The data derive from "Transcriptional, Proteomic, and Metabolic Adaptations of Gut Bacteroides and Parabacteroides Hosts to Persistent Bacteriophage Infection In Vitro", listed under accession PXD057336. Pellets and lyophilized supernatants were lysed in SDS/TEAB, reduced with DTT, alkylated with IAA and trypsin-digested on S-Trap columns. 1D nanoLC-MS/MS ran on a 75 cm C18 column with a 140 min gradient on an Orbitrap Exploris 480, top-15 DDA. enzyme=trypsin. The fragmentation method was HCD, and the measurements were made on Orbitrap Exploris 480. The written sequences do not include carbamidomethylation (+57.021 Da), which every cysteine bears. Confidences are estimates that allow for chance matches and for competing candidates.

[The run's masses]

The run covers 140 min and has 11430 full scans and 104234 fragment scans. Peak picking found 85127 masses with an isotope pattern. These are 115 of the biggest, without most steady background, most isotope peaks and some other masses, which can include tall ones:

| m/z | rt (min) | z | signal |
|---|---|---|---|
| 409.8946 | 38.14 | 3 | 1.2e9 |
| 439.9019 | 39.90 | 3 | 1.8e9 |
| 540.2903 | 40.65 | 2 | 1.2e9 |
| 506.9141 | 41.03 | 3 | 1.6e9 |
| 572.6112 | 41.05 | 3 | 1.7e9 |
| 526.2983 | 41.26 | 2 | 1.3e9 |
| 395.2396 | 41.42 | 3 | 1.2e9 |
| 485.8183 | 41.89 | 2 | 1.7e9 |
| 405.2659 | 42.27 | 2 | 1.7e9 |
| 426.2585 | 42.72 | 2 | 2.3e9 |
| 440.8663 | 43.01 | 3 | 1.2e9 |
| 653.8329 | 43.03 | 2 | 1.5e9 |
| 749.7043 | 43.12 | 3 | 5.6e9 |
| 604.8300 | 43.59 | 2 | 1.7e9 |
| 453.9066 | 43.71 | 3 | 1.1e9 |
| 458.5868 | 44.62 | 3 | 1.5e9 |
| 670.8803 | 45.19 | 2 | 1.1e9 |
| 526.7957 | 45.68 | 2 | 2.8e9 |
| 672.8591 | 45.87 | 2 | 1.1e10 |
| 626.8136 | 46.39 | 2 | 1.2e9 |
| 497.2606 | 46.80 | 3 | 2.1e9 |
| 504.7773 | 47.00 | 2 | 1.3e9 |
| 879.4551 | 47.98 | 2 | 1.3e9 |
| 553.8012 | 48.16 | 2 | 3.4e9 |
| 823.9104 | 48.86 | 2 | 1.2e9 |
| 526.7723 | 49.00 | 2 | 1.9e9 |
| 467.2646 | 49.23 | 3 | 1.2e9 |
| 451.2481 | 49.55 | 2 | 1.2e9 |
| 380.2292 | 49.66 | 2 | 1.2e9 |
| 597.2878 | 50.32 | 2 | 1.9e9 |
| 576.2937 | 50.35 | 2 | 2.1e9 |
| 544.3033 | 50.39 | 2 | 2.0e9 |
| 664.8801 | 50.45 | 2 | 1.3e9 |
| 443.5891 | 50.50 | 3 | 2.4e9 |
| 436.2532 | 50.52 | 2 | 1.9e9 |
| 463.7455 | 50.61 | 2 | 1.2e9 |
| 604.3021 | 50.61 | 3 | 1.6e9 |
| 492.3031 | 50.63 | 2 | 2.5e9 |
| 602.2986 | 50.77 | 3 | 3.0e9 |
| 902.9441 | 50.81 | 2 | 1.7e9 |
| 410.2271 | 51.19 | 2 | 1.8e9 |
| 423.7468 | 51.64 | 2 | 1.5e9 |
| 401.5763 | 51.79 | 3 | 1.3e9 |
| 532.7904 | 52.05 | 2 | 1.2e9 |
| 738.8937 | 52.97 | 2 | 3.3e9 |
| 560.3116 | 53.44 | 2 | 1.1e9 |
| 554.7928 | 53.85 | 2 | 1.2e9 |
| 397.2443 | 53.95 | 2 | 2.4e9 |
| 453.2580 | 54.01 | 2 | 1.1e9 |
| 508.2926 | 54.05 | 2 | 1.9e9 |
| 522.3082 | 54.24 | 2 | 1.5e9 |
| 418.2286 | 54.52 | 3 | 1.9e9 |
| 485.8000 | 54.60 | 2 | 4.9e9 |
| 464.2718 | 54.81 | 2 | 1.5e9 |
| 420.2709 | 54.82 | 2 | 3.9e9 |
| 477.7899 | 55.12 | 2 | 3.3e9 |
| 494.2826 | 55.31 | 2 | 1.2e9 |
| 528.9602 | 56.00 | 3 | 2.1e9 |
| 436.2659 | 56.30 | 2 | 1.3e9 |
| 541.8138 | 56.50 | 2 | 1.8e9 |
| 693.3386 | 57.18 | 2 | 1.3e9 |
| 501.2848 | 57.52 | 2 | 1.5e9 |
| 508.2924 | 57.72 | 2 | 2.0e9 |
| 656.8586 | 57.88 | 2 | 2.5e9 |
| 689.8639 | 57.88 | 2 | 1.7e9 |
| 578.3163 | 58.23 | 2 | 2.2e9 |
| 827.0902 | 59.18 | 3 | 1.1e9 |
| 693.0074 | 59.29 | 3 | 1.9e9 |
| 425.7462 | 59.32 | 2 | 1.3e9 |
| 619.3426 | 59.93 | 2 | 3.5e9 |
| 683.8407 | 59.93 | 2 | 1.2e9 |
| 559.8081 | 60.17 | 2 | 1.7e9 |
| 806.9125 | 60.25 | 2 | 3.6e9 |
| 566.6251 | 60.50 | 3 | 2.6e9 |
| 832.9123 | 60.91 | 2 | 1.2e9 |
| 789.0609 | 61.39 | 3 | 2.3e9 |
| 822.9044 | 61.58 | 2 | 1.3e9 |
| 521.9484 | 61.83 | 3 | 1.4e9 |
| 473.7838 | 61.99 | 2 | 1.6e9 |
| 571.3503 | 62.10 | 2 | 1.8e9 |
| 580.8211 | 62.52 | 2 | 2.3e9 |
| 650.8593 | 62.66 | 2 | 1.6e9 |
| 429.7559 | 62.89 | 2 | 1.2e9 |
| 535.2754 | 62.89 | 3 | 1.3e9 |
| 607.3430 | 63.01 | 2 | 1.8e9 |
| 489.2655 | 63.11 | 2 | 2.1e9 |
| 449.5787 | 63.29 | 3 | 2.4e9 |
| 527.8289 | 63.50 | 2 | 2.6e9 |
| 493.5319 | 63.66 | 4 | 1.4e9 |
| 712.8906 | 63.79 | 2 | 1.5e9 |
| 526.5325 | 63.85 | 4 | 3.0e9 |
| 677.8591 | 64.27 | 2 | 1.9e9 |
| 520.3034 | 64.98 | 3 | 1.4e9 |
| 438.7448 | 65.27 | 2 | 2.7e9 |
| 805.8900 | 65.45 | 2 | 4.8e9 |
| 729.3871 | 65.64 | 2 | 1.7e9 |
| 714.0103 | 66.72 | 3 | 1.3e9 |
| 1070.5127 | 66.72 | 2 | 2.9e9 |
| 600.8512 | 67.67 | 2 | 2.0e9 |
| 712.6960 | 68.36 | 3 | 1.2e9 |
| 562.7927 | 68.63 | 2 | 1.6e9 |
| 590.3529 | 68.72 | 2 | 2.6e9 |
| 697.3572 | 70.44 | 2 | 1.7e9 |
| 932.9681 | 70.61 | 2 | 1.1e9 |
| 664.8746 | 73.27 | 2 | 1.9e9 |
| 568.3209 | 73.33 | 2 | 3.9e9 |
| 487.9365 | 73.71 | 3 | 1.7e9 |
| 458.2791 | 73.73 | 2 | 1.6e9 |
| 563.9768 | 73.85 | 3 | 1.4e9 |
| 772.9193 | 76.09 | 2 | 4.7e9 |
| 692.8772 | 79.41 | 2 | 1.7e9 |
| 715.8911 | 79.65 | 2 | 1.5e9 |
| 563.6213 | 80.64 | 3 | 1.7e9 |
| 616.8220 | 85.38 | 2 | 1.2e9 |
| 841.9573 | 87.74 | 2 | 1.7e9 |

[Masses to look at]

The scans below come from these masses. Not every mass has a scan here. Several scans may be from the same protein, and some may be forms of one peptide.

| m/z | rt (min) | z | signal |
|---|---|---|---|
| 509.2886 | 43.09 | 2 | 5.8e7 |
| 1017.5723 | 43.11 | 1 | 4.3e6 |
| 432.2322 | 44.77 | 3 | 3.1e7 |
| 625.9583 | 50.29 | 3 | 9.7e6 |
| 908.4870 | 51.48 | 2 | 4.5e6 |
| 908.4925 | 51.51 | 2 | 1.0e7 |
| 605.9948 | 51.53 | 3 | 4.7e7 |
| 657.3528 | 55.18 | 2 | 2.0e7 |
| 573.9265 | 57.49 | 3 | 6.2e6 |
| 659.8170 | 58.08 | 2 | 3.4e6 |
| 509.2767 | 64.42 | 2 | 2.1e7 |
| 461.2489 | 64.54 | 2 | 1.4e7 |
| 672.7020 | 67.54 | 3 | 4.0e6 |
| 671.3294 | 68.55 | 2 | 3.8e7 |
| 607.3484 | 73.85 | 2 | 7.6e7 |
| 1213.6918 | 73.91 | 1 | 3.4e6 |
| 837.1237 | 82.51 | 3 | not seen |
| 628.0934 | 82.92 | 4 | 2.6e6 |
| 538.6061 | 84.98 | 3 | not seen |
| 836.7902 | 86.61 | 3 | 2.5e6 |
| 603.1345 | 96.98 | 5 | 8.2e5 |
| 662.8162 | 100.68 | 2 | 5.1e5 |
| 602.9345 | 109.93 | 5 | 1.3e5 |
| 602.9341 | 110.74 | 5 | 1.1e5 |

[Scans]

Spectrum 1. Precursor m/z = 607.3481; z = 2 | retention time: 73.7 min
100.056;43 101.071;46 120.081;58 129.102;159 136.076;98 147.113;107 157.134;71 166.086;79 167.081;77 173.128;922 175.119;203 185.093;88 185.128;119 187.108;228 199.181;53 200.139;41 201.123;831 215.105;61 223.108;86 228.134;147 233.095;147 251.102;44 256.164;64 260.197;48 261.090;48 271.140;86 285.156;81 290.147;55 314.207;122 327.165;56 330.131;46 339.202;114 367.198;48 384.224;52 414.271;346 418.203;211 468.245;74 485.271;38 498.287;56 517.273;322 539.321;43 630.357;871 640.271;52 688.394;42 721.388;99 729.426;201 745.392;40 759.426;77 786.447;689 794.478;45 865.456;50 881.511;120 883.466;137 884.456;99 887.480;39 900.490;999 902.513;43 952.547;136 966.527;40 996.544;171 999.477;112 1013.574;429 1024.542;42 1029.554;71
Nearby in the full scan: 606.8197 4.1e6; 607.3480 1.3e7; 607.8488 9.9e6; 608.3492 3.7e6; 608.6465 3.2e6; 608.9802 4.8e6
Peptide: SLLNGVLVQDR [confident]
Protein: Bifunctional purine biosynthesis protein PurH (purH, A0A139KVE4, Bacteroides intestinalis)
Ions assigned:
175.119 → y1 +R
290.147 → y2 +D
418.203 → y3 +Q
517.273 → y4 +V
630.357 → y5 +L
729.426 → y6 +V
786.447 → y7 +G
900.490 → y8 +N
1013.574 → y9 +L
201.123 → b2 +SL
314.207 → b3 +L
485.271 → b5 +NG
883.466 → y8-NH3
996.544 → y9-NH3
498.287 → y9-H2O^2
468.245 → b5-NH3
173.128 → a2
200.139 → int LN-CO
228.134 → int LN
271.140 → int NGV
285.156 → int LNG
384.224 → int LNGV
101.071 → Q immonium
Another precursor seems to contribute: LAAAQAAIEDLK/2 at m/z 607.34, with y1 147.113, b2 185.128, b3 256.164, y2 260.197, y7 759.426, y8 887.480, y10 1029.554

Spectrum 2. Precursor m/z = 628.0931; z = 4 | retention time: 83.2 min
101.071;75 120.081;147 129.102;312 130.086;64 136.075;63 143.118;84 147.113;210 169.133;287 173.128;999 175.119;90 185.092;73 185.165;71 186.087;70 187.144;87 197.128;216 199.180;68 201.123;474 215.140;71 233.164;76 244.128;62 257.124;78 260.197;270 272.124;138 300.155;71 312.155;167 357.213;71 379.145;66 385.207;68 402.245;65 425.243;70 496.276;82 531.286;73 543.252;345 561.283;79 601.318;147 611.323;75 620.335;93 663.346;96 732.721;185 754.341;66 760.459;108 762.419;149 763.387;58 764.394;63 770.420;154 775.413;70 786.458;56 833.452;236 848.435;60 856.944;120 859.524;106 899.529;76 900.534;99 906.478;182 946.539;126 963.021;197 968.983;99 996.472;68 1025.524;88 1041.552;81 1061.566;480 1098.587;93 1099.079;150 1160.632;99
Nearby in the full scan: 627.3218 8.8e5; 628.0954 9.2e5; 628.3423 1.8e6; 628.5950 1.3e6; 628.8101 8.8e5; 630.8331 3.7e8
Peptide: SLLN[Deamidated]GVLVQDRDLNIEKPEDLK [likely]
Protein: Bifunctional purine biosynthesis protein PurH (purH, A0A139KVE4, Bacteroides intestinalis), if the peptide is right
Ions assigned:
147.113 → y1 +K
260.197 → y2 +L
601.318 → y5 +PED
856.944 → y14^2
906.478 → y15^2 +V
963.021 → y16^2 +L
1098.587 → y19^2 +N[Deamidated]GV
732.721 → y19^3
770.420 → y20^3 +L
201.123 → b2 +SL
129.102 → y1-H2O
130.086 → y1-NH3
357.213 → y3-H2O
848.435 → y14-NH3^2
173.128 → a2
272.124 → int N[Deamidated]GV
385.207 → int LN[Deamidated]GV
101.071 → Q immonium

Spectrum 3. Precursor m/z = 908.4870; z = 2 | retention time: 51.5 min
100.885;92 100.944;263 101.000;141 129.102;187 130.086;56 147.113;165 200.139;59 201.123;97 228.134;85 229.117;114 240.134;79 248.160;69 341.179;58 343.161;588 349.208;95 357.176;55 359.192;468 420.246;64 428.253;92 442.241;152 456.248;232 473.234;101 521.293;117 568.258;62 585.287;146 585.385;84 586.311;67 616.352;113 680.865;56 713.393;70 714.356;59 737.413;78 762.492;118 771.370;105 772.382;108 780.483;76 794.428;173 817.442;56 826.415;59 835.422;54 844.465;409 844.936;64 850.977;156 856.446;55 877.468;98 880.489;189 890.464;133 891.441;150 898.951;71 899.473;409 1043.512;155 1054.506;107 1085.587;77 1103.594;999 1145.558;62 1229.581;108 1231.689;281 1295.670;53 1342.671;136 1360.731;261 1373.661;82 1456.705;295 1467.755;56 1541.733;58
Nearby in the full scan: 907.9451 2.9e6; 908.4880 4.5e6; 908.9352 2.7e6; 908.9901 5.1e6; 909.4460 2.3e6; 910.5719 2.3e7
Peptide: DLNIEKPEDLKTATTK [confident]
Protein: Bifunctional purine biosynthesis protein PurH (purH, A0A139KVE4, Bacteroides intestinalis)
Ions assigned:
147.113 → y1 +K
248.160 → y2 +T
349.208 → y3 +T
420.246 → y4 +A
521.293 → y5 +T
1103.594 → y10
1231.689 → y11 +K
616.352 → y11^2
1360.731 → y12 +E
680.865 → y12^2
737.413 → y13^2 +I
794.428 → y14^2 +N
850.977 → y15^2 +L
229.117 → b2 +DL
343.161 → b3 +N
456.248 → b4 +I
585.287 → b5 +E
713.393 → b6 +K
1054.506 → b9 +PED
1295.670 → b11 +LK
1467.755 → b13 +TA
129.102 → y1-H2O
130.086 → y1-NH3
1085.587 → y10-H2O
568.258 → b5-NH3
201.123 → a2
428.253 → a4
899.473 → precursor-H2O^2
200.139 → int LN-CO
228.134 → int LN
357.176 → int NIE

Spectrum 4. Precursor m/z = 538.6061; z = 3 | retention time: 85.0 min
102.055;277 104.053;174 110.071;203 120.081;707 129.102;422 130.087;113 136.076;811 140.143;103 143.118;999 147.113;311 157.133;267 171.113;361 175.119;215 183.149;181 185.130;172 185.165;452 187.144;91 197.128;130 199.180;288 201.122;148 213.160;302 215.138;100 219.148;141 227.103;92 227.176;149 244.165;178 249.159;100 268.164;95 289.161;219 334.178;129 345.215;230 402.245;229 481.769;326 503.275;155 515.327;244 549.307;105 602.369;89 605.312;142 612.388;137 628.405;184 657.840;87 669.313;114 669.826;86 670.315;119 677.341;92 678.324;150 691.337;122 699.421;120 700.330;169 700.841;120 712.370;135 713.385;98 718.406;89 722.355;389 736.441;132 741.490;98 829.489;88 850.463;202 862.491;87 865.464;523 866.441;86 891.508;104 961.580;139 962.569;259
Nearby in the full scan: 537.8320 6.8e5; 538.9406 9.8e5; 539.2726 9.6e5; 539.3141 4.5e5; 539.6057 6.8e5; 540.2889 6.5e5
Peptide: AVEDLTTYPSILGGR with a sodium ion in place of a proton (+21.982 Da); the site is not settled [probable]
Protein: Bifunctional purine biosynthesis protein PurH (purH, A0A139KVE4, Bacteroides intestinalis)
Ions assigned:
175.119 → y1 +R
289.161 → y3 +GG
402.245 → y4 +L
515.327 → y5 +I
602.369 → y6 +S
699.421 → y7 +P
862.491 → y8 +Y
657.840 → y12^2
722.355 → y13^2 +E
171.113 → b2 +AV
143.118 → a2
102.055 → E immonium
136.076 → Y immonium

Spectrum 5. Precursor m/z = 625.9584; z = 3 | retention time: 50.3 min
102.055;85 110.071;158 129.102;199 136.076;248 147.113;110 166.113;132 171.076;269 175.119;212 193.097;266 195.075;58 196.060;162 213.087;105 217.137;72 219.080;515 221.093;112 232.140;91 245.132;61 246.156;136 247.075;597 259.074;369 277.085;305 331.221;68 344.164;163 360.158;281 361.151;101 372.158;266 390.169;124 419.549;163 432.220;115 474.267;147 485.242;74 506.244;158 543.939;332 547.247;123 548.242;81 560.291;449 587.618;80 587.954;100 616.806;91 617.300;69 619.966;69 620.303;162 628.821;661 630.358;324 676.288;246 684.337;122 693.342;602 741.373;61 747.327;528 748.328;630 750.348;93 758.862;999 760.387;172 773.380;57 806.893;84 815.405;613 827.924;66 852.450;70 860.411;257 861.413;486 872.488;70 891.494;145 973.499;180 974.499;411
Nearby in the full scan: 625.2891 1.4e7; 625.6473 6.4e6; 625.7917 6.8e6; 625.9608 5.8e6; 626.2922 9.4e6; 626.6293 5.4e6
Peptide: DMLMEHGATTSLEERR [probable]
Protein: Bifunctional purine biosynthesis protein PurH (purH, A0A139KVE4, Bacteroides intestinalis)
Ions assigned:
175.119 → y1 +R
331.221 → y2 +R
166.113 → y2^2
560.291 → y10^2
628.821 → y11^2 +H
693.342 → y12^2 +E
758.862 → y13^2 +M
506.244 → y13^3
815.405 → y14^2 +L
543.939 → y14^3
587.618 → y15^3 +M
247.075 → b2 +DM
360.158 → b3 +L
973.499 → y8-H2O
620.303 → y11-NH3^2
684.337 → y12-H2O^2
750.348 → y13-NH3^2
806.893 → y14-NH3^2
219.080 → a2
217.137 → int ML-CO
245.132 → int ML
102.055 → E immonium
110.071 → H immonium
587.954 → y15^3 iso1
Another precursor seems to contribute: EM[Oxidation]ILAEDAEGR/2 at m/z 625.29, with y2 232.140, b2 277.085, b3 390.169, y4 432.220, y5 547.247, y6 676.288, y7 747.327, y8 860.411

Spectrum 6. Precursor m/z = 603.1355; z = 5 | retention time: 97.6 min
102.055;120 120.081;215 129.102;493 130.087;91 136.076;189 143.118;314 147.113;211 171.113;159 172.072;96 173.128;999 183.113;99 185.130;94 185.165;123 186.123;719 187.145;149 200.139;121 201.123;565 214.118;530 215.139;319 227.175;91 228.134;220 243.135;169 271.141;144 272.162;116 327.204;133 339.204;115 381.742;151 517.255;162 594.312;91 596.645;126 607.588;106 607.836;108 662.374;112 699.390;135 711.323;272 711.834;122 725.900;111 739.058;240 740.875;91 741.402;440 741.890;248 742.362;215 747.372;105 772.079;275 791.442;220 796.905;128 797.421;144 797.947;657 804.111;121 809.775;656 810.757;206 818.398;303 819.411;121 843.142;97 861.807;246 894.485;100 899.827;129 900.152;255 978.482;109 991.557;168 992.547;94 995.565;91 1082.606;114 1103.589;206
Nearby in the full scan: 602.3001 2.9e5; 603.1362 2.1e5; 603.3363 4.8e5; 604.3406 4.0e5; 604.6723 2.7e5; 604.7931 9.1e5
Peptide: SLLNGVLVQDRDLNIEKPEDLKTATTK isolated at M+1 [likely]; alternatively SLLN[Deamidated]GVLVQDRDLNIEKPEDLKTATTK [unlikely]
Deamidation and a 13C precursor both add about 1 Da.
Protein: Bifunctional purine biosynthesis protein PurH (purH, A0A139KVE4, Bacteroides intestinalis)
Ions assigned, assuming the first:
147.113 → y1 +K
381.742 → y7^2
1103.589 → y10 +PED
739.058 → y19^3
772.079 → y20^3 +V
809.775 → y21^3 +L
861.807 → y23^3 +GV
899.827 → y24^3 +N
201.123 → b2 +SL
129.102 → y1-H2O
130.087 → y1-NH3
607.836 → y11-NH3^2
183.113 → b2-H2O
173.128 → a2
271.141 → int NGV
102.055 → E immonium

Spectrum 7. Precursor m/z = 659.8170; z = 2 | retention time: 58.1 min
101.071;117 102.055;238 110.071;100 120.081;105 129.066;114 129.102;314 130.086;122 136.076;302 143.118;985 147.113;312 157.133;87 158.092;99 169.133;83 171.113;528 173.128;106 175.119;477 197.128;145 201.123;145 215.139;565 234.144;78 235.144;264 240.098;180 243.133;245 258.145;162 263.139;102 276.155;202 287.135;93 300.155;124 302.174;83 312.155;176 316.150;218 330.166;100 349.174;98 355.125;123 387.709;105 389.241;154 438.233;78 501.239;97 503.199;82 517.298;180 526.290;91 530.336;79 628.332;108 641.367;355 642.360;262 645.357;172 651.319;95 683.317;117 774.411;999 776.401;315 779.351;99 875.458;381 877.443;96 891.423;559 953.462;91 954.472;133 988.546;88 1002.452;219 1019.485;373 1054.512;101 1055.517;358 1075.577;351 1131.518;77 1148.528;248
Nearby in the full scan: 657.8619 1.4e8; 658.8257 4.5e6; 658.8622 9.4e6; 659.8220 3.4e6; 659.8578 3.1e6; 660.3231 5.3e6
Peptide: GLEQDMQQIEK [confident]
Protein: Bifunctional purine biosynthesis protein PurH (purH, A0A139KVE4, Bacteroides intestinalis)
Ions assigned:
147.113 → y1 +K
276.155 → y2 +E
389.241 → y3 +I
517.298 → y4 +Q
645.357 → y5 +Q
776.401 → y6 +M
891.423 → y7 +D
1019.485 → y8 +Q
1148.528 → y9 +E
171.113 → b2 +GL
300.155 → b3 +E
129.102 → y1-H2O
130.086 → y1-NH3
258.145 → y2-H2O
628.332 → y5-NH3
1002.452 → y8-NH3
501.239 → y8-H2O^2
143.118 → a2
101.071 → Q immonium
102.055 → E immonium
Another precursor seems to contribute: EISLTPTQVSSR/2 at m/z 659.35, with y1 175.119, b2 243.133, b3 330.166, y7 774.411, y8 875.458, y9 988.546, y10 1075.577

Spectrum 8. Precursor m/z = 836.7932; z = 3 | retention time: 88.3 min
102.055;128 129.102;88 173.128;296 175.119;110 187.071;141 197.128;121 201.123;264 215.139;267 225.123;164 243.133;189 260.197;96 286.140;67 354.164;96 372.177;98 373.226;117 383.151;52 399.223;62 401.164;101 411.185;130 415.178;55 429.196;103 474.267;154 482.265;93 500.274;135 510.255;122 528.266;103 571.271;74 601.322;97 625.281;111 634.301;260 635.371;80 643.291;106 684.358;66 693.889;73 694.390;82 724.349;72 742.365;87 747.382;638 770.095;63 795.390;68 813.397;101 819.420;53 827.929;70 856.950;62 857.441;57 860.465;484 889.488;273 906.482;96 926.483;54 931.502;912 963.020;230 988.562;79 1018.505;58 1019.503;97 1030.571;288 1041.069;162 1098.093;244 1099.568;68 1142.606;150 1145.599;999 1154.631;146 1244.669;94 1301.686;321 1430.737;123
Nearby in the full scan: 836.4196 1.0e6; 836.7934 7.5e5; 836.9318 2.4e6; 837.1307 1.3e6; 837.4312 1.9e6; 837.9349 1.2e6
Peptide: SLLNGVLVQDRDLNIEKPEDLK [probable]
Protein: Bifunctional purine biosynthesis protein PurH (purH, A0A139KVE4, Bacteroides intestinalis)
Ions assigned:
260.197 → y2 +LK
601.322 → y5 +PED
856.950 → y14^2
906.482 → y15^2 +V
963.020 → y16^2 +L
1041.069 → y18^2 +GV
1098.093 → y19^2 +N
1154.631 → y20^2 +L
770.095 → y20^3
201.123 → b2 +SL
129.102 → y1-H2O
173.128 → a2
102.055 → E immonium

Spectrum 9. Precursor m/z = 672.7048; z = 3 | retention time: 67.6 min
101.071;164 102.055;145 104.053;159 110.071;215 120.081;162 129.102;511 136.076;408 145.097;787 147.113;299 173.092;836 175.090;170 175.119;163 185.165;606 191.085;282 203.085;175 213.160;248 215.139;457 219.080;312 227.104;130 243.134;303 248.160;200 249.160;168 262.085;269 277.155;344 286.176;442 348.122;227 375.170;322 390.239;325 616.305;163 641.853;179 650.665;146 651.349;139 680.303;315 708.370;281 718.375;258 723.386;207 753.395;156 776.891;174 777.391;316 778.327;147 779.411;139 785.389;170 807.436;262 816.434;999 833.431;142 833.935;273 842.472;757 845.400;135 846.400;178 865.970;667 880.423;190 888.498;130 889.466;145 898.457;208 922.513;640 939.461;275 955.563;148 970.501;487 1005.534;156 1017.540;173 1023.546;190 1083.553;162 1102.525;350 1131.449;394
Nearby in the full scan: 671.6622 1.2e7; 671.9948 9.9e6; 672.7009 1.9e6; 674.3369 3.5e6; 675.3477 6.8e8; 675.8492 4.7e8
Peptide: TALVSVYHKEGLDEIITK [confident]
Protein: Bifunctional purine biosynthesis protein PurH (purH, A0A139KVE4, Bacteroides intestinalis)
Ions assigned:
147.113 → y1 +K
248.160 → y2 +T
888.498 → y8
1017.540 → y9 +E
641.853 → y11^2 +HK
723.386 → y12^2 +Y
816.434 → y14^2 +SV
865.970 → y15^2 +V
922.513 → y16^2 +L
173.092 → b2 +TA
286.176 → b3 +L
129.102 → y1-H2O
807.436 → y14-H2O^2
145.097 → a2
102.055 → E immonium
110.071 → H immonium
136.076 → Y immonium

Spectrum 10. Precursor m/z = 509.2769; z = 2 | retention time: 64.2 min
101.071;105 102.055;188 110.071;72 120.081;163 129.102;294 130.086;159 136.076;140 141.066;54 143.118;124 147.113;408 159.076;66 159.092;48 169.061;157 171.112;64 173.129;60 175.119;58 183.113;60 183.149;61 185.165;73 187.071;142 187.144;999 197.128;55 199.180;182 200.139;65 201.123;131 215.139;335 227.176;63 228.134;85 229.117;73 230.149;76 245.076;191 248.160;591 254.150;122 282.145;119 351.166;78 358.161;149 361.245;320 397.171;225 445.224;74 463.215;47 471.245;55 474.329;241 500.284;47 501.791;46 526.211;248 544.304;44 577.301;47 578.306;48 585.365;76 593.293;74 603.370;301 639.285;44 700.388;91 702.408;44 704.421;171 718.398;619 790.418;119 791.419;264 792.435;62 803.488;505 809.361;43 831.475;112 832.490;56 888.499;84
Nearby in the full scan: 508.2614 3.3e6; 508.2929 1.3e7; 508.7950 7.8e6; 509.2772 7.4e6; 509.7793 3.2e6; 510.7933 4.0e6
Compared with scan 9, the neutral mass is about 998.55 Da lighter. The peaks in common include that scan's y1, y2 and y8.
Peptide: EGLDEIITK [confident]
Protein: Bifunctional purine biosynthesis protein PurH (purH, A0A139KVE4, Bacteroides intestinalis)
Ions assigned:
147.113 → y1 +K
248.160 → y2 +T
361.245 → y3 +I
474.329 → y4 +I
603.370 → y5 +E
718.398 → y6 +D
831.475 → y7 +L
888.499 → y8 +G
187.071 → b2 +EG
129.102 → y1-H2O
130.086 → y1-NH3
230.149 → y2-H2O
585.365 → y5-H2O
700.388 → y6-H2O
169.061 → b2-H2O
282.145 → b3-H2O
397.171 → b4-H2O
526.211 → b5-H2O
102.055 → a1
159.076 → a2
143.118 → int GL-CO
171.112 → int GL
187.144 → int IT-CO
197.128 → int IT-H2O
199.180 → int II-CO
201.123 → int LD-CO
215.139 → int IT
227.176 → int II
229.117 → int LD
245.076 → int DE
358.161 → int LDE
471.245 → int LDEI

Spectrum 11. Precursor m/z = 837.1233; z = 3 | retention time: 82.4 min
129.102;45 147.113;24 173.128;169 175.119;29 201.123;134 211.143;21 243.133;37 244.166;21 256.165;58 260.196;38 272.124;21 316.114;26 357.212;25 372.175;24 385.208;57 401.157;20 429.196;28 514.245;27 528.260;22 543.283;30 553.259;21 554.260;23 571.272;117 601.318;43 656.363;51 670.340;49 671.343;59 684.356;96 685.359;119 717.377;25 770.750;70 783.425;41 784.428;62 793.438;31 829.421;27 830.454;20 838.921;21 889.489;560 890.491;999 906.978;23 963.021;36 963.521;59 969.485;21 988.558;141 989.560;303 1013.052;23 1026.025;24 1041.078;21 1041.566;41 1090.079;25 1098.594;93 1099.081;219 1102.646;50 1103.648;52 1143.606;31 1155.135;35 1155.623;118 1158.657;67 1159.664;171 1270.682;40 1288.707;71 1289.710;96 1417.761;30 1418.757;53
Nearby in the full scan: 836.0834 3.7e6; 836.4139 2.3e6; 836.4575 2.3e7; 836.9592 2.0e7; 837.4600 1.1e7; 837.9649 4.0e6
Peptide: SLLNGVLVQDRDLN[Deamidated]IEKPEDLK [unlikely]; alternatively SLLNGVLVQ[Deamidated]DRDLNIEKPEDLK [unlikely]
These differ only in where the modification sits.
Protein: Bifunctional purine biosynthesis protein PurH (purH, A0A139KVE4, Bacteroides intestinalis), if the peptide is right
Ions assigned, assuming the first:
147.113 → y1 +K
260.196 → y2 +L
601.318 → y5 +PED
906.978 → y15^2
963.521 → y16^2 +L
1013.052 → y17^2 +V
1041.566 → y18^2 +G
1098.594 → y19^2 +N
1155.135 → y20^2 +L
201.123 → b2 +SL
129.102 → y1-H2O
357.212 → y3-H2O
1090.079 → y19-NH3^2
173.128 → a2

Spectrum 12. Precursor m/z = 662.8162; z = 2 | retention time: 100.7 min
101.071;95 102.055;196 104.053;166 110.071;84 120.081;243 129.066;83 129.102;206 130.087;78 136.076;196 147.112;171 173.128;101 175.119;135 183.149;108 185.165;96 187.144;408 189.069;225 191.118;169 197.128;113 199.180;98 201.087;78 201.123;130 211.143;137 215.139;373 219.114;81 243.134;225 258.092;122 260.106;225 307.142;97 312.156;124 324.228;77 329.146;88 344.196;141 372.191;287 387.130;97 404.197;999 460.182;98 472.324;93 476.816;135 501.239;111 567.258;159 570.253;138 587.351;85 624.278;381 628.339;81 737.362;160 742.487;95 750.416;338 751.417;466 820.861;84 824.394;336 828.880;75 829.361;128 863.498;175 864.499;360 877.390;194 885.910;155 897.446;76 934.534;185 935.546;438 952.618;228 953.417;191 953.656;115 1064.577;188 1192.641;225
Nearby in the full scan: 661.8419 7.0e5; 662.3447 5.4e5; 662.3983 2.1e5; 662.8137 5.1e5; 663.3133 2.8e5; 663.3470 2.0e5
Peptide: [Gln->pyro-Glu]-QFIESLGYPCK [confident]
Protein: Bifunctional purine biosynthesis protein PurH (purH, A0A139KVE4, Bacteroides intestinalis)
Ions assigned:
147.112 → y1 +K
307.142 → y2 +C
404.197 → y3 +P
567.258 → y4 +Y
624.278 → y5 +G
737.362 → y6 +L
824.394 → y7 +S
372.191 → b3 +[Gln->pyro-Glu]-QFI
129.102 → y1-H2O
130.087 → y1-NH3
570.253 → b5-H2O
344.196 → a3
101.071 → Q immonium
102.055 → E immonium
120.081 → F immonium
136.076 → Y immonium
Another precursor seems to contribute: MGAEAIYDLLAR/2 at m/z 661.84, with y1 175.119, b2 189.069, b3 260.106, b5 460.182, y4 472.324, y5 587.351, y6 750.416, y7 863.498, y8 934.534

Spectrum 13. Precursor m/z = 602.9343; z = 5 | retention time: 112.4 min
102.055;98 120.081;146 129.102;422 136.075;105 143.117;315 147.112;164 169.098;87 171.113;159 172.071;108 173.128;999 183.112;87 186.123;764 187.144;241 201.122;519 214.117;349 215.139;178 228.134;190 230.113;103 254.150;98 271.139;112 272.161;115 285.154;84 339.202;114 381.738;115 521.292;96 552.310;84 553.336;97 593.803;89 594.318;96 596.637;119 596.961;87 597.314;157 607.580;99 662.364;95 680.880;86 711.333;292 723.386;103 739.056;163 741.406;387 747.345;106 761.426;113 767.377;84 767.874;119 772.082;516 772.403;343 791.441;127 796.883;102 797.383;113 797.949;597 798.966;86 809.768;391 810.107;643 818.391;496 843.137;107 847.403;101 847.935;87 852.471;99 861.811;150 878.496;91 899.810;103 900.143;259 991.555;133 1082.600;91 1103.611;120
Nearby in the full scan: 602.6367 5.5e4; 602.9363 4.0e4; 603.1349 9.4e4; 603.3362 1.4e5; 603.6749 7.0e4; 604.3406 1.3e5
Relative to scan 3, this peptide measures about 1194.68 Da heavier. Shared peaks include scan 3's y1, y5, y10 and y12^2.
Peptide: SLLNGVLVQDRDLNIEKPEDLKTATTK [probable]
Protein: Bifunctional purine biosynthesis protein PurH (purH, A0A139KVE4, Bacteroides intestinalis)
Ions assigned:
147.112 → y1 +K
521.292 → y5
381.738 → y7^2 +LK
1103.611 → y10 +PED
552.310 → y10^2
680.880 → y12^2 +EK
739.056 → y19^3
772.082 → y20^3 +V
809.768 → y21^3 +L
861.811 → y23^3 +GV
899.810 → y24^3 +N
201.122 → b2 +SL
129.102 → y1-H2O
183.112 → b2-H2O
173.128 → a2
271.139 → int NGV
285.154 → int LNG
102.055 → E immonium
810.107 → y21^3 iso1
900.143 → y24^3 iso1

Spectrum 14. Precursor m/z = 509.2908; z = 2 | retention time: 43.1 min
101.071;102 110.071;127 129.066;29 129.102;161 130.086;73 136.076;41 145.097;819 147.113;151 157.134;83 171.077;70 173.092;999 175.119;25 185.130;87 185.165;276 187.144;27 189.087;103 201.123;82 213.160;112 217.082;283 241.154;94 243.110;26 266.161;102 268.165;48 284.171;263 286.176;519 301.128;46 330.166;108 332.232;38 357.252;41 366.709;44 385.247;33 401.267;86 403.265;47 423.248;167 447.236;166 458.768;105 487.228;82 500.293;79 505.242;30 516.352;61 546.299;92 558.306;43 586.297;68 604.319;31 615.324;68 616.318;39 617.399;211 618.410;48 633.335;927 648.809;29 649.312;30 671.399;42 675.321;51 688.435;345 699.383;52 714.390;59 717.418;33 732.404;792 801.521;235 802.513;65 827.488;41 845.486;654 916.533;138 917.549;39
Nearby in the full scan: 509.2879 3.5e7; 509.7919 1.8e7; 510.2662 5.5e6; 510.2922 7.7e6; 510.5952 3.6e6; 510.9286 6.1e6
Relative to scan 9, the neutral mass is about 998.53 Da lighter. Recurring here: scan 9's b2, b3 and y1. Shifted by that mass, divided by the ion's charge: that scan's y15^2 to 366.709 (y6^2 here), y16^2 to 423.248 (y7^2 here).
Peptide: TALVSVYHK [confident]
Protein: Bifunctional purine biosynthesis protein PurH (purH, A0A139KVE4, Bacteroides intestinalis)
Ions assigned:
147.113 → y1 +K
284.171 → y2 +H
447.236 → y3 +Y
546.299 → y4 +V
633.335 → y5 +S
732.404 → y6 +V
366.709 → y6^2
845.486 → y7 +L
423.248 → y7^2
916.533 → y8 +A
458.768 → y8^2
173.092 → b2 +TA
286.176 → b3 +L
385.247 → b4 +V
129.102 → y1-H2O
130.086 → y1-NH3
266.161 → y2-H2O
615.324 → y5-H2O
714.390 → y6-H2O
268.165 → b3-H2O
145.097 → a2
357.252 → a4
157.134 → int AL-CO
185.130 → int AL
185.165 → int LV-CO
213.160 → int LV
301.128 → int YH
487.228 → int SVYH
110.071 → H immonium
136.076 → Y immonium
Another precursor seems to contribute: TDLATLAGKK/2 at m/z 509.30, with b2 217.082, b3 330.166, y3 332.232, y4 403.265, y5 516.352, y6 617.399, y7 688.435, y8 801.521

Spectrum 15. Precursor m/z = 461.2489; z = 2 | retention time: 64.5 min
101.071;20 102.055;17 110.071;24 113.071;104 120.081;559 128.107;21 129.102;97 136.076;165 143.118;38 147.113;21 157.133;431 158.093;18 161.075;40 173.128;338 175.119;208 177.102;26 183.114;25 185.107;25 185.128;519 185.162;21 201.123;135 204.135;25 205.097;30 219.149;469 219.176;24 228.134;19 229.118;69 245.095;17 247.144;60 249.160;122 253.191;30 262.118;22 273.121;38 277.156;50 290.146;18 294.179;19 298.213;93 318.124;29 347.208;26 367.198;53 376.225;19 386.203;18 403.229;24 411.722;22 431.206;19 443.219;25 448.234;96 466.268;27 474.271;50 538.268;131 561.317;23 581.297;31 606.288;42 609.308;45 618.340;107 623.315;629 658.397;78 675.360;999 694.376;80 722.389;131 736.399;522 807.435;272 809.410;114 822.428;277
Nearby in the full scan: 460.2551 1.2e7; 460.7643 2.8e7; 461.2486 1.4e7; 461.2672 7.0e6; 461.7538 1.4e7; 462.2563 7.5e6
Peptide: VFGGILCR [probable]
Protein: Bifunctional purine biosynthesis protein PurH (purH, A0A139KVE4, Bacteroides intestinalis)
Ions assigned:
175.119 → y1 +R
448.234 → y3 +LC
561.317 → y4 +I
618.340 → y5 +G
675.360 → y6 +G
822.428 → y7 +F
411.722 → y7^2
247.144 → b2 +VF
474.271 → b5 +GGI
158.093 → y1-NH3
318.124 → y2-NH3
431.206 → y3-NH3
219.149 → a2
228.134 → int GGI
262.118 → int FGG
120.081 → F immonium
Another precursor seems to contribute: LALYGIDR/2 at m/z 460.76, with b2 185.128, y2 290.146, b3 298.213, y3 403.229, y5 623.315, y6 736.399, y7 807.435

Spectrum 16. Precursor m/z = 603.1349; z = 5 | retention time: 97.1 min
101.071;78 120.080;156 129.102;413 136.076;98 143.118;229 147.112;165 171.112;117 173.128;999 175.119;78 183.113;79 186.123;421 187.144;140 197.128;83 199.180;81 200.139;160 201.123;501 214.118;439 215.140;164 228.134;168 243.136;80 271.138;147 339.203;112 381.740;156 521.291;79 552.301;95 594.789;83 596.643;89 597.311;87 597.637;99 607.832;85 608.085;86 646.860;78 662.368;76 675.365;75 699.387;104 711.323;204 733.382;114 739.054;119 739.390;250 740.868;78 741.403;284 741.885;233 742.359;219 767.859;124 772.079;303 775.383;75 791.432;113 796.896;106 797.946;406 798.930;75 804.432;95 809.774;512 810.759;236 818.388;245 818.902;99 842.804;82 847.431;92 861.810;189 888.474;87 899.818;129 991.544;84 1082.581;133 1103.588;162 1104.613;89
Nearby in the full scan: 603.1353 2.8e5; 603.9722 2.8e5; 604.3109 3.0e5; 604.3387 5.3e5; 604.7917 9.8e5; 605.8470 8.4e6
Peptide: SLLNGVLVQDRDLNIEKPEDLKTATTK isolated at M+1 [likely]; alternatively SLLN[Deamidated]GVLVQDRDLNIEKPEDLKTATTK [unlikely]
Deamidation and a 13C precursor both add about 1 Da.
Protein: Bifunctional purine biosynthesis protein PurH (purH, A0A139KVE4, Bacteroides intestinalis)
Ions assigned, assuming the first:
147.112 → y1 +K
521.291 → y5
381.740 → y7^2 +LK
1103.588 → y10 +PED
552.301 → y10^2
739.054 → y19^3
772.079 → y20^3 +V
809.774 → y21^3 +L
842.804 → y22^3 +V
861.810 → y23^3 +G
899.818 → y24^3 +N
201.123 → b2 +SL
129.102 → y1-H2O
607.832 → y11-NH3^2
183.113 → b2-H2O
646.860 → b12-H2O^2
173.128 → a2
271.138 → int NGV
101.071 → Q immonium
739.390 → y19^3 iso1

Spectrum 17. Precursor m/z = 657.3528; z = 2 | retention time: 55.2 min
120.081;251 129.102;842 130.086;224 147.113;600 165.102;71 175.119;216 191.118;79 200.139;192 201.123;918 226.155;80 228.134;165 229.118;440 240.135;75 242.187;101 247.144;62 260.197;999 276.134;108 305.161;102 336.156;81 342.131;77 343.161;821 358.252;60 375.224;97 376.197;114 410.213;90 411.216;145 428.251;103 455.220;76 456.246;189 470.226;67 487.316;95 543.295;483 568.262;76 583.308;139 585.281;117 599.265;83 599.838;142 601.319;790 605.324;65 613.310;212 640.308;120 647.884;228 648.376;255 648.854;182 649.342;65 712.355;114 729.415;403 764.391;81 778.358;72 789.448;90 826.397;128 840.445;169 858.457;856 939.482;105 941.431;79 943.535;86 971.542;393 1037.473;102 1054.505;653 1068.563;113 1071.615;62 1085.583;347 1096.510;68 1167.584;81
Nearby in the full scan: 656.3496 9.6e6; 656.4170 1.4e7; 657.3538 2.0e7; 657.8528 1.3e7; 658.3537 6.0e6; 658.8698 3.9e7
Relative to scan 3, this peptide measures about 502.27 Da lighter. The peaks in common include that scan's b2, b3, b4, b9 and y1. Moved by the same mass, divided by the ion's charge: that scan's y10 to 601.319 (y5 here), y11 to 729.415 (y6 here), y12 to 858.457 (y7 here), y14^2 to 543.295 (y9^2 here), y15^2 to 599.838 (y10^2 here).
Peptide: DLNIEKPEDLK [confident]
Protein: Bifunctional purine biosynthesis protein PurH (purH, A0A139KVE4, Bacteroides intestinalis)
Ions assigned:
147.113 → y1 +K
260.197 → y2 +L
375.224 → y3 +D
601.319 → y5 +PE
729.415 → y6 +K
858.457 → y7 +E
971.542 → y8 +I
1085.583 → y9 +N
543.295 → y9^2
599.838 → y10^2 +L
229.118 → b2 +DL
343.161 → b3 +N
456.246 → b4 +I
939.482 → b8
1054.505 → b9 +D
1167.584 → b10 +L
129.102 → y1-H2O
130.086 → y1-NH3
242.187 → y2-H2O
583.308 → y5-H2O
840.445 → y7-H2O
1068.563 → y9-NH3
568.262 → b5-NH3
1037.473 → b9-NH3
201.123 → a2
428.251 → a4
200.139 → int LN-CO
226.155 → int KP
228.134 → int LN
342.131 → int PED
470.226 → int KPED

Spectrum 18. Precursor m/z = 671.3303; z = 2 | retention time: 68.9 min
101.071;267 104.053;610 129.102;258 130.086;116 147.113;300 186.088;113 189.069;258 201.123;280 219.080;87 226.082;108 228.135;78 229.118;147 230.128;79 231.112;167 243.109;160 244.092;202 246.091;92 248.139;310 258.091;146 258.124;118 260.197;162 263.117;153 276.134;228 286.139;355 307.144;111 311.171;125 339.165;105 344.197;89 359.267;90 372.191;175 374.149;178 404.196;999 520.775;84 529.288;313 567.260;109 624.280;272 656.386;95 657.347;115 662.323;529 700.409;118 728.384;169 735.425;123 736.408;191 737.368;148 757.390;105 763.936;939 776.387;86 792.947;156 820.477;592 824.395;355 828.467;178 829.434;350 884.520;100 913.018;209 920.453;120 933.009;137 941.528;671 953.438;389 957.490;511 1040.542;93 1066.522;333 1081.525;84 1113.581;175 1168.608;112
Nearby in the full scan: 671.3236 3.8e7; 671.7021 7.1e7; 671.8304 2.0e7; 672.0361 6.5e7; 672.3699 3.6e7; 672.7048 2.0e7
Against scan 12, the neutral mass is about 17.03 Da heavier. Recurring here: that scan's y1, y2, y3, y4, y5, y6 and y7.
Peptide: QFIESLGYPCK [confident]
Protein: Bifunctional purine biosynthesis protein PurH (purH, A0A139KVE4, Bacteroides intestinalis)
Ions assigned:
147.113 → y1 +K
307.144 → y2 +C
404.196 → y3 +P
567.260 → y4 +Y
624.280 → y5 +G
737.368 → y6 +L
824.395 → y7 +S
953.438 → y8 +E
1066.522 → y9 +I
276.134 → b2 +QF
129.102 → y1-H2O
130.086 → y1-NH3
258.124 → b2-H2O
372.191 → b3-NH3
757.390 → b7-H2O
920.453 → b8-H2O
101.071 → a1
248.139 → a2
662.323 → precursor-H2O^2

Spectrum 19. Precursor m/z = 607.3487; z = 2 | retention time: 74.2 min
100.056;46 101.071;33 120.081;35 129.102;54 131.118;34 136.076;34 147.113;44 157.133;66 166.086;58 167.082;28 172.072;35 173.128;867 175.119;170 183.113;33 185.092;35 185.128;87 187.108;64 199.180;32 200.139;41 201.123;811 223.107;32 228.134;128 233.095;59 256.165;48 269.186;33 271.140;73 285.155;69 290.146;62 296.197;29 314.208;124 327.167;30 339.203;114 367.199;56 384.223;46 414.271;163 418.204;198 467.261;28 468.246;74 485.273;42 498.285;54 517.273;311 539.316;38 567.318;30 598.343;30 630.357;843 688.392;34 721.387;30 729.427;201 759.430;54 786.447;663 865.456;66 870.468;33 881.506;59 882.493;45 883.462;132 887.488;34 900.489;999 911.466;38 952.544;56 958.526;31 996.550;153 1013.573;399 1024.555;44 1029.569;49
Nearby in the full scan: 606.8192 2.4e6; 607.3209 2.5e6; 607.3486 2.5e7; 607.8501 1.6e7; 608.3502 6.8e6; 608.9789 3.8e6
The same precursor as scan 1 and at about the same time. Recurring here: scan 1's y2, y3, y4, y5, y6, y7, y8 and y9.
Peptide: SLLNGVLVQDR [confident]
Protein: Bifunctional purine biosynthesis protein PurH (purH, A0A139KVE4, Bacteroides intestinalis)
Ions assigned:
175.119 → y1 +R
290.146 → y2 +D
418.204 → y3 +Q
517.273 → y4 +V
630.357 → y5 +L
729.427 → y6 +V
786.447 → y7 +G
900.489 → y8 +N
1013.573 → y9 +L
201.123 → b2 +SL
314.208 → b3 +L
485.273 → b5 +NG
883.462 → y8-NH3
996.550 → y9-NH3
498.285 → y9-H2O^2
183.113 → b2-H2O
296.197 → b3-H2O
467.261 → b5-H2O
468.246 → b5-NH3
567.318 → b6-NH3
173.128 → a2
598.343 → precursor-H2O^2
172.072 → int NG
200.139 → int LN-CO
228.134 → int LN
271.140 → int NGV
285.155 → int LNG
384.223 → int LNGV
101.071 → Q immonium

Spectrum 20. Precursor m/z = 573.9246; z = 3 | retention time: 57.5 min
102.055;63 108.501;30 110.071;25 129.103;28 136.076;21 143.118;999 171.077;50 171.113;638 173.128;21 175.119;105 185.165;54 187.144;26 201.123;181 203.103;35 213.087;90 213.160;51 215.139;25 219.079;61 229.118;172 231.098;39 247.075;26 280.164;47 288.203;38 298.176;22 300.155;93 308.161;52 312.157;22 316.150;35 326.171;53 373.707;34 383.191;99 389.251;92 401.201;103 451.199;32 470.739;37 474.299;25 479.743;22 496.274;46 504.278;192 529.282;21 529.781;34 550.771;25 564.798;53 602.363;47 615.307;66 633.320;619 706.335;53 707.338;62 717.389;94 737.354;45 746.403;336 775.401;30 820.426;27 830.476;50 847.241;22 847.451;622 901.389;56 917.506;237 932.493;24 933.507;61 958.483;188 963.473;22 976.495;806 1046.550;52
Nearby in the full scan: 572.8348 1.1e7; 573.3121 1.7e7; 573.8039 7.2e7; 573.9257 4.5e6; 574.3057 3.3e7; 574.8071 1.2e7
Compared with scan 5, this peptide measures about 156.10 Da lighter. The peaks in common include scan 5's b2 and y1. Moved by the same mass, divided by the ion's charge: scan 5's y11^2 to 550.771 (y10^2 here), y14^2 to 737.354 (y13^2 here).
Peptide: DMLMEHGATTSLEER [probable]
Protein: Bifunctional purine biosynthesis protein PurH (purH, A0A139KVE4, Bacteroides intestinalis)
Ions assigned:
175.119 → y1 +R
633.320 → y5
963.473 → y9
550.771 → y10^2 +H
737.354 → y13^2 +LME
247.075 → b2 +DM
615.307 → y5-H2O
308.161 → y5-H2O^2
219.079 → a2
102.055 → E immonium
110.071 → H immonium
Another precursor seems to contribute: AVETLEDTLR/2 at m/z 573.80, with b2 171.113, y2 288.203, b3 300.155, y3 389.251, b4 401.201, y4 504.278, y6 746.403, y7 847.451, y8 976.495

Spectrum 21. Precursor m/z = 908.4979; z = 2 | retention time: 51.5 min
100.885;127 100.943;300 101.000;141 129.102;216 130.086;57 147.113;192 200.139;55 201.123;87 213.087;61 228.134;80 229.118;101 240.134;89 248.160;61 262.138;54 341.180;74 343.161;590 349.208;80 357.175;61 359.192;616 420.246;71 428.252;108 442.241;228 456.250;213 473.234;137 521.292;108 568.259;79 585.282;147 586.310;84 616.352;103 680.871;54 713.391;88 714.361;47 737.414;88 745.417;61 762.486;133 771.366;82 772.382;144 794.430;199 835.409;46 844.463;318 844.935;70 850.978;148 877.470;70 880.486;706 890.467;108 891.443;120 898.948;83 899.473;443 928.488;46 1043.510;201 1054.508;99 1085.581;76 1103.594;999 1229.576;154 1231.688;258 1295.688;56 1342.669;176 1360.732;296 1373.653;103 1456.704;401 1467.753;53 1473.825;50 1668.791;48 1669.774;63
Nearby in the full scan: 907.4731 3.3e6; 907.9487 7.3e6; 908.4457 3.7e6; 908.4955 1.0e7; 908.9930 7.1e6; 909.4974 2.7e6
The same precursor as scan 3 and at about the same time. Recurring here: scan 3's y10, y11, y11^2, y12, y12^2, y13^2, y14^2 and y15^2.
Peptide: DLNIEKPEDLKTATTK [probable]
Protein: Bifunctional purine biosynthesis protein PurH (purH, A0A139KVE4, Bacteroides intestinalis)
Ions assigned:
147.113 → y1 +K
248.160 → y2 +T
349.208 → y3 +T
420.246 → y4 +A
521.292 → y5 +T
1103.594 → y10
1231.688 → y11 +K
616.352 → y11^2
1360.732 → y12 +E
680.871 → y12^2
1473.825 → y13 +I
737.414 → y13^2
794.430 → y14^2 +N
850.978 → y15^2 +L
229.118 → b2 +DL
343.161 → b3 +N
456.250 → b4 +I
585.282 → b5 +E
713.391 → b6 +K
1054.508 → b9 +PED
1295.688 → b11 +LK
1467.753 → b13 +TA
129.102 → y1-H2O
130.086 → y1-NH3
1085.581 → y10-H2O
568.259 → b5-NH3
201.123 → a2
428.252 → a4
899.473 → precursor-H2O^2
200.139 → int LN-CO
228.134 → int LN
357.175 → int NIE

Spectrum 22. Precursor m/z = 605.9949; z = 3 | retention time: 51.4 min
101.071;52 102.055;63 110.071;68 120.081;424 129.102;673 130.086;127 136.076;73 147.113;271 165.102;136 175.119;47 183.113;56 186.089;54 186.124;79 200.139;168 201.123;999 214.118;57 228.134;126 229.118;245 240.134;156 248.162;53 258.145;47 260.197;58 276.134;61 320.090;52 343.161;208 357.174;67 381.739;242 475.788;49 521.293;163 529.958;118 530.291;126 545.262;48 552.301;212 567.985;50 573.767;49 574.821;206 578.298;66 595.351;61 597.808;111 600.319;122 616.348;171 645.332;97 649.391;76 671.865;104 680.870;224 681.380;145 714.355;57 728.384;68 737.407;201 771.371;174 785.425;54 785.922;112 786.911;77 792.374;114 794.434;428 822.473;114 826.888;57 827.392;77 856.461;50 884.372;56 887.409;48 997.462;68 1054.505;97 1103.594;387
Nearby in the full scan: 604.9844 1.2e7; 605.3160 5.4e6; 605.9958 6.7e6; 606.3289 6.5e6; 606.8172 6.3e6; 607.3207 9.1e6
Same neutral mass as scan 3, at another charge and at about the same time. Shared peaks include scan 3's y1, y2, y5, y10, y11^2, y12^2, y13^2 and y14^2.
Peptide: DLNIEKPEDLKTATTK [confident]
Protein: Bifunctional purine biosynthesis protein PurH (purH, A0A139KVE4, Bacteroides intestinalis)
Ions assigned:
147.113 → y1 +K
248.162 → y2 +T
521.293 → y5 +TAT
649.391 → y6 +K
381.739 → y7^2 +L
1103.594 → y10 +PED
552.301 → y10^2
616.348 → y11^2 +K
680.870 → y12^2 +E
737.407 → y13^2 +I
794.434 → y14^2 +N
529.958 → y14^3
229.118 → b2 +DL
343.161 → b3 +N
1054.505 → b9
129.102 → y1-H2O
130.086 → y1-NH3
671.865 → y12-H2O^2
785.425 → y14-H2O^2
785.922 → y14-NH3^2
201.123 → a2
600.319 → precursor-NH3^3
200.139 → int LN-CO
228.134 → int LN
240.134 → int EK-H2O
258.145 → int EK
357.174 → int NIE
102.055 → E immonium
530.291 → y14^3 iso1

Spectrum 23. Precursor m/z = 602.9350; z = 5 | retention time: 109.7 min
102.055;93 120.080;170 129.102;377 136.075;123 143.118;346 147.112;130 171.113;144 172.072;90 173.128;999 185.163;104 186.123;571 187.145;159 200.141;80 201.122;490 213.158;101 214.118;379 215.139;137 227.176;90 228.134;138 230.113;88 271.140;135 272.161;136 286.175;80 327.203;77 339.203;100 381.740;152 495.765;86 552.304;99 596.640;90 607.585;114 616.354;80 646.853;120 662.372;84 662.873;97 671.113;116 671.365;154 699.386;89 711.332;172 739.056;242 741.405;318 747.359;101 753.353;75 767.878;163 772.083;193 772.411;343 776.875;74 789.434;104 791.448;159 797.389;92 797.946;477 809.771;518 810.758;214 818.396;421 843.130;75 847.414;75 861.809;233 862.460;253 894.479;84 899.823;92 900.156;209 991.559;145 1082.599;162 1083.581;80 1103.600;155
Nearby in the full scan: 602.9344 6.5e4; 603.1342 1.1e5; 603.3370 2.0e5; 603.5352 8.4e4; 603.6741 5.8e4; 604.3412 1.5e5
Same precursor as scan 13, but 3 min earlier. Recurring here: scan 13's y7^2, y10, y10^2, y19^3, y20^3, y21^3, y23^3 and y24^3.
Peptide: SLLNGVLVQDRDLNIEKPEDLKTATTK [probable]
Protein: Bifunctional purine biosynthesis protein PurH (purH, A0A139KVE4, Bacteroides intestinalis)
Ions assigned:
147.112 → y1 +K
381.740 → y7^2
1103.600 → y10 +PED
552.304 → y10^2
616.354 → y11^2 +K
739.056 → y19^3
772.083 → y20^3 +V
809.771 → y21^3 +L
861.809 → y23^3 +GV
899.823 → y24^3 +N
201.122 → b2 +SL
129.102 → y1-H2O
646.853 → b12-H2O^2
173.128 → a2
271.140 → int NGV
102.055 → E immonium
772.411 → y20^3 iso1
900.156 → y24^3 iso1

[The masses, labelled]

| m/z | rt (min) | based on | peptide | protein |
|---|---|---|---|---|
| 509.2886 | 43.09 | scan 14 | TALVSVYHK | purH |
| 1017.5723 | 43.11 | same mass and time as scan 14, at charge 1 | TALVSVYHK | purH |
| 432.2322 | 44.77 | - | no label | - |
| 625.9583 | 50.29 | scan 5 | DMLMEHGATTSLEERR | purH |
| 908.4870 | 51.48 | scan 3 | DLNIEKPEDLKTATTK | purH |
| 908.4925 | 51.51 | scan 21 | DLNIEKPEDLKTATTK | purH |
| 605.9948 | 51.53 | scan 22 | DLNIEKPEDLKTATTK | purH |
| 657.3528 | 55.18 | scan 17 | DLNIEKPEDLK | purH |
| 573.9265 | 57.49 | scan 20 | DMLMEHGATTSLEER | purH |
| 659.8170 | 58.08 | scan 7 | GLEQDMQQIEK | purH |
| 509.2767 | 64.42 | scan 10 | EGLDEIITK | purH |
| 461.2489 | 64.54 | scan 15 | VFGGILCR | purH |
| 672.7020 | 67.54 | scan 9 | TALVSVYHKEGLDEIITK | purH |
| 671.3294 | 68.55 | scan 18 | QFIESLGYPCK | purH |
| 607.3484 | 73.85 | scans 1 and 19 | SLLNGVLVQDR | purH |
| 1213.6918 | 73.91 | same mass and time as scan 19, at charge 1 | SLLNGVLVQDR | purH |
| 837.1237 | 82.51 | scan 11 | SLLNGVLVQDRDLN[Deamidated]IEKPEDLK (only a guess) | purH, if the peptide is right |
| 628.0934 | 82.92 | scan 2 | SLLN[Deamidated]GVLVQDRDLNIEKPEDLK (uncertain) | purH, if the peptide is right |
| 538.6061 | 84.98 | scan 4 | AVEDLTTYPSILGGR and a sodium ion in place of a proton (+21.982 Da), position not fixed by the fragments | purH |
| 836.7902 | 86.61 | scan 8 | SLLNGVLVQDRDLNIEKPEDLK | purH |
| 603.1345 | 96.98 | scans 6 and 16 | SLLNGVLVQDRDLNIEKPEDLKTATTK isolated at M+1 (uncertain) | purH |
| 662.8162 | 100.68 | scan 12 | [Gln->pyro-Glu]-QFIESLGYPCK | purH |
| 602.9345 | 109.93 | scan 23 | SLLNGVLVQDRDLNIEKPEDLKTATTK | purH |
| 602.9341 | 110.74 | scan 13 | SLLNGVLVQDRDLNIEKPEDLKTATTK | purH |

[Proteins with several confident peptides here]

- Scans 1, 3, 4, 5, 6, 7, 8, 9, 10, 12, 13, 14, 15, 16, 17, 18, 19, 20, 21, 22 and 23: 14 peptides of Bifunctional purine biosynthesis protein PurH (purH, A0A139KVE4, Bacteroides intestinalis). These scans cover residues 9-26, 42-67, 75-82, 84-94, 159-174 and 359-385 of its 507 residues. Scans 2 and 11 may belong here too.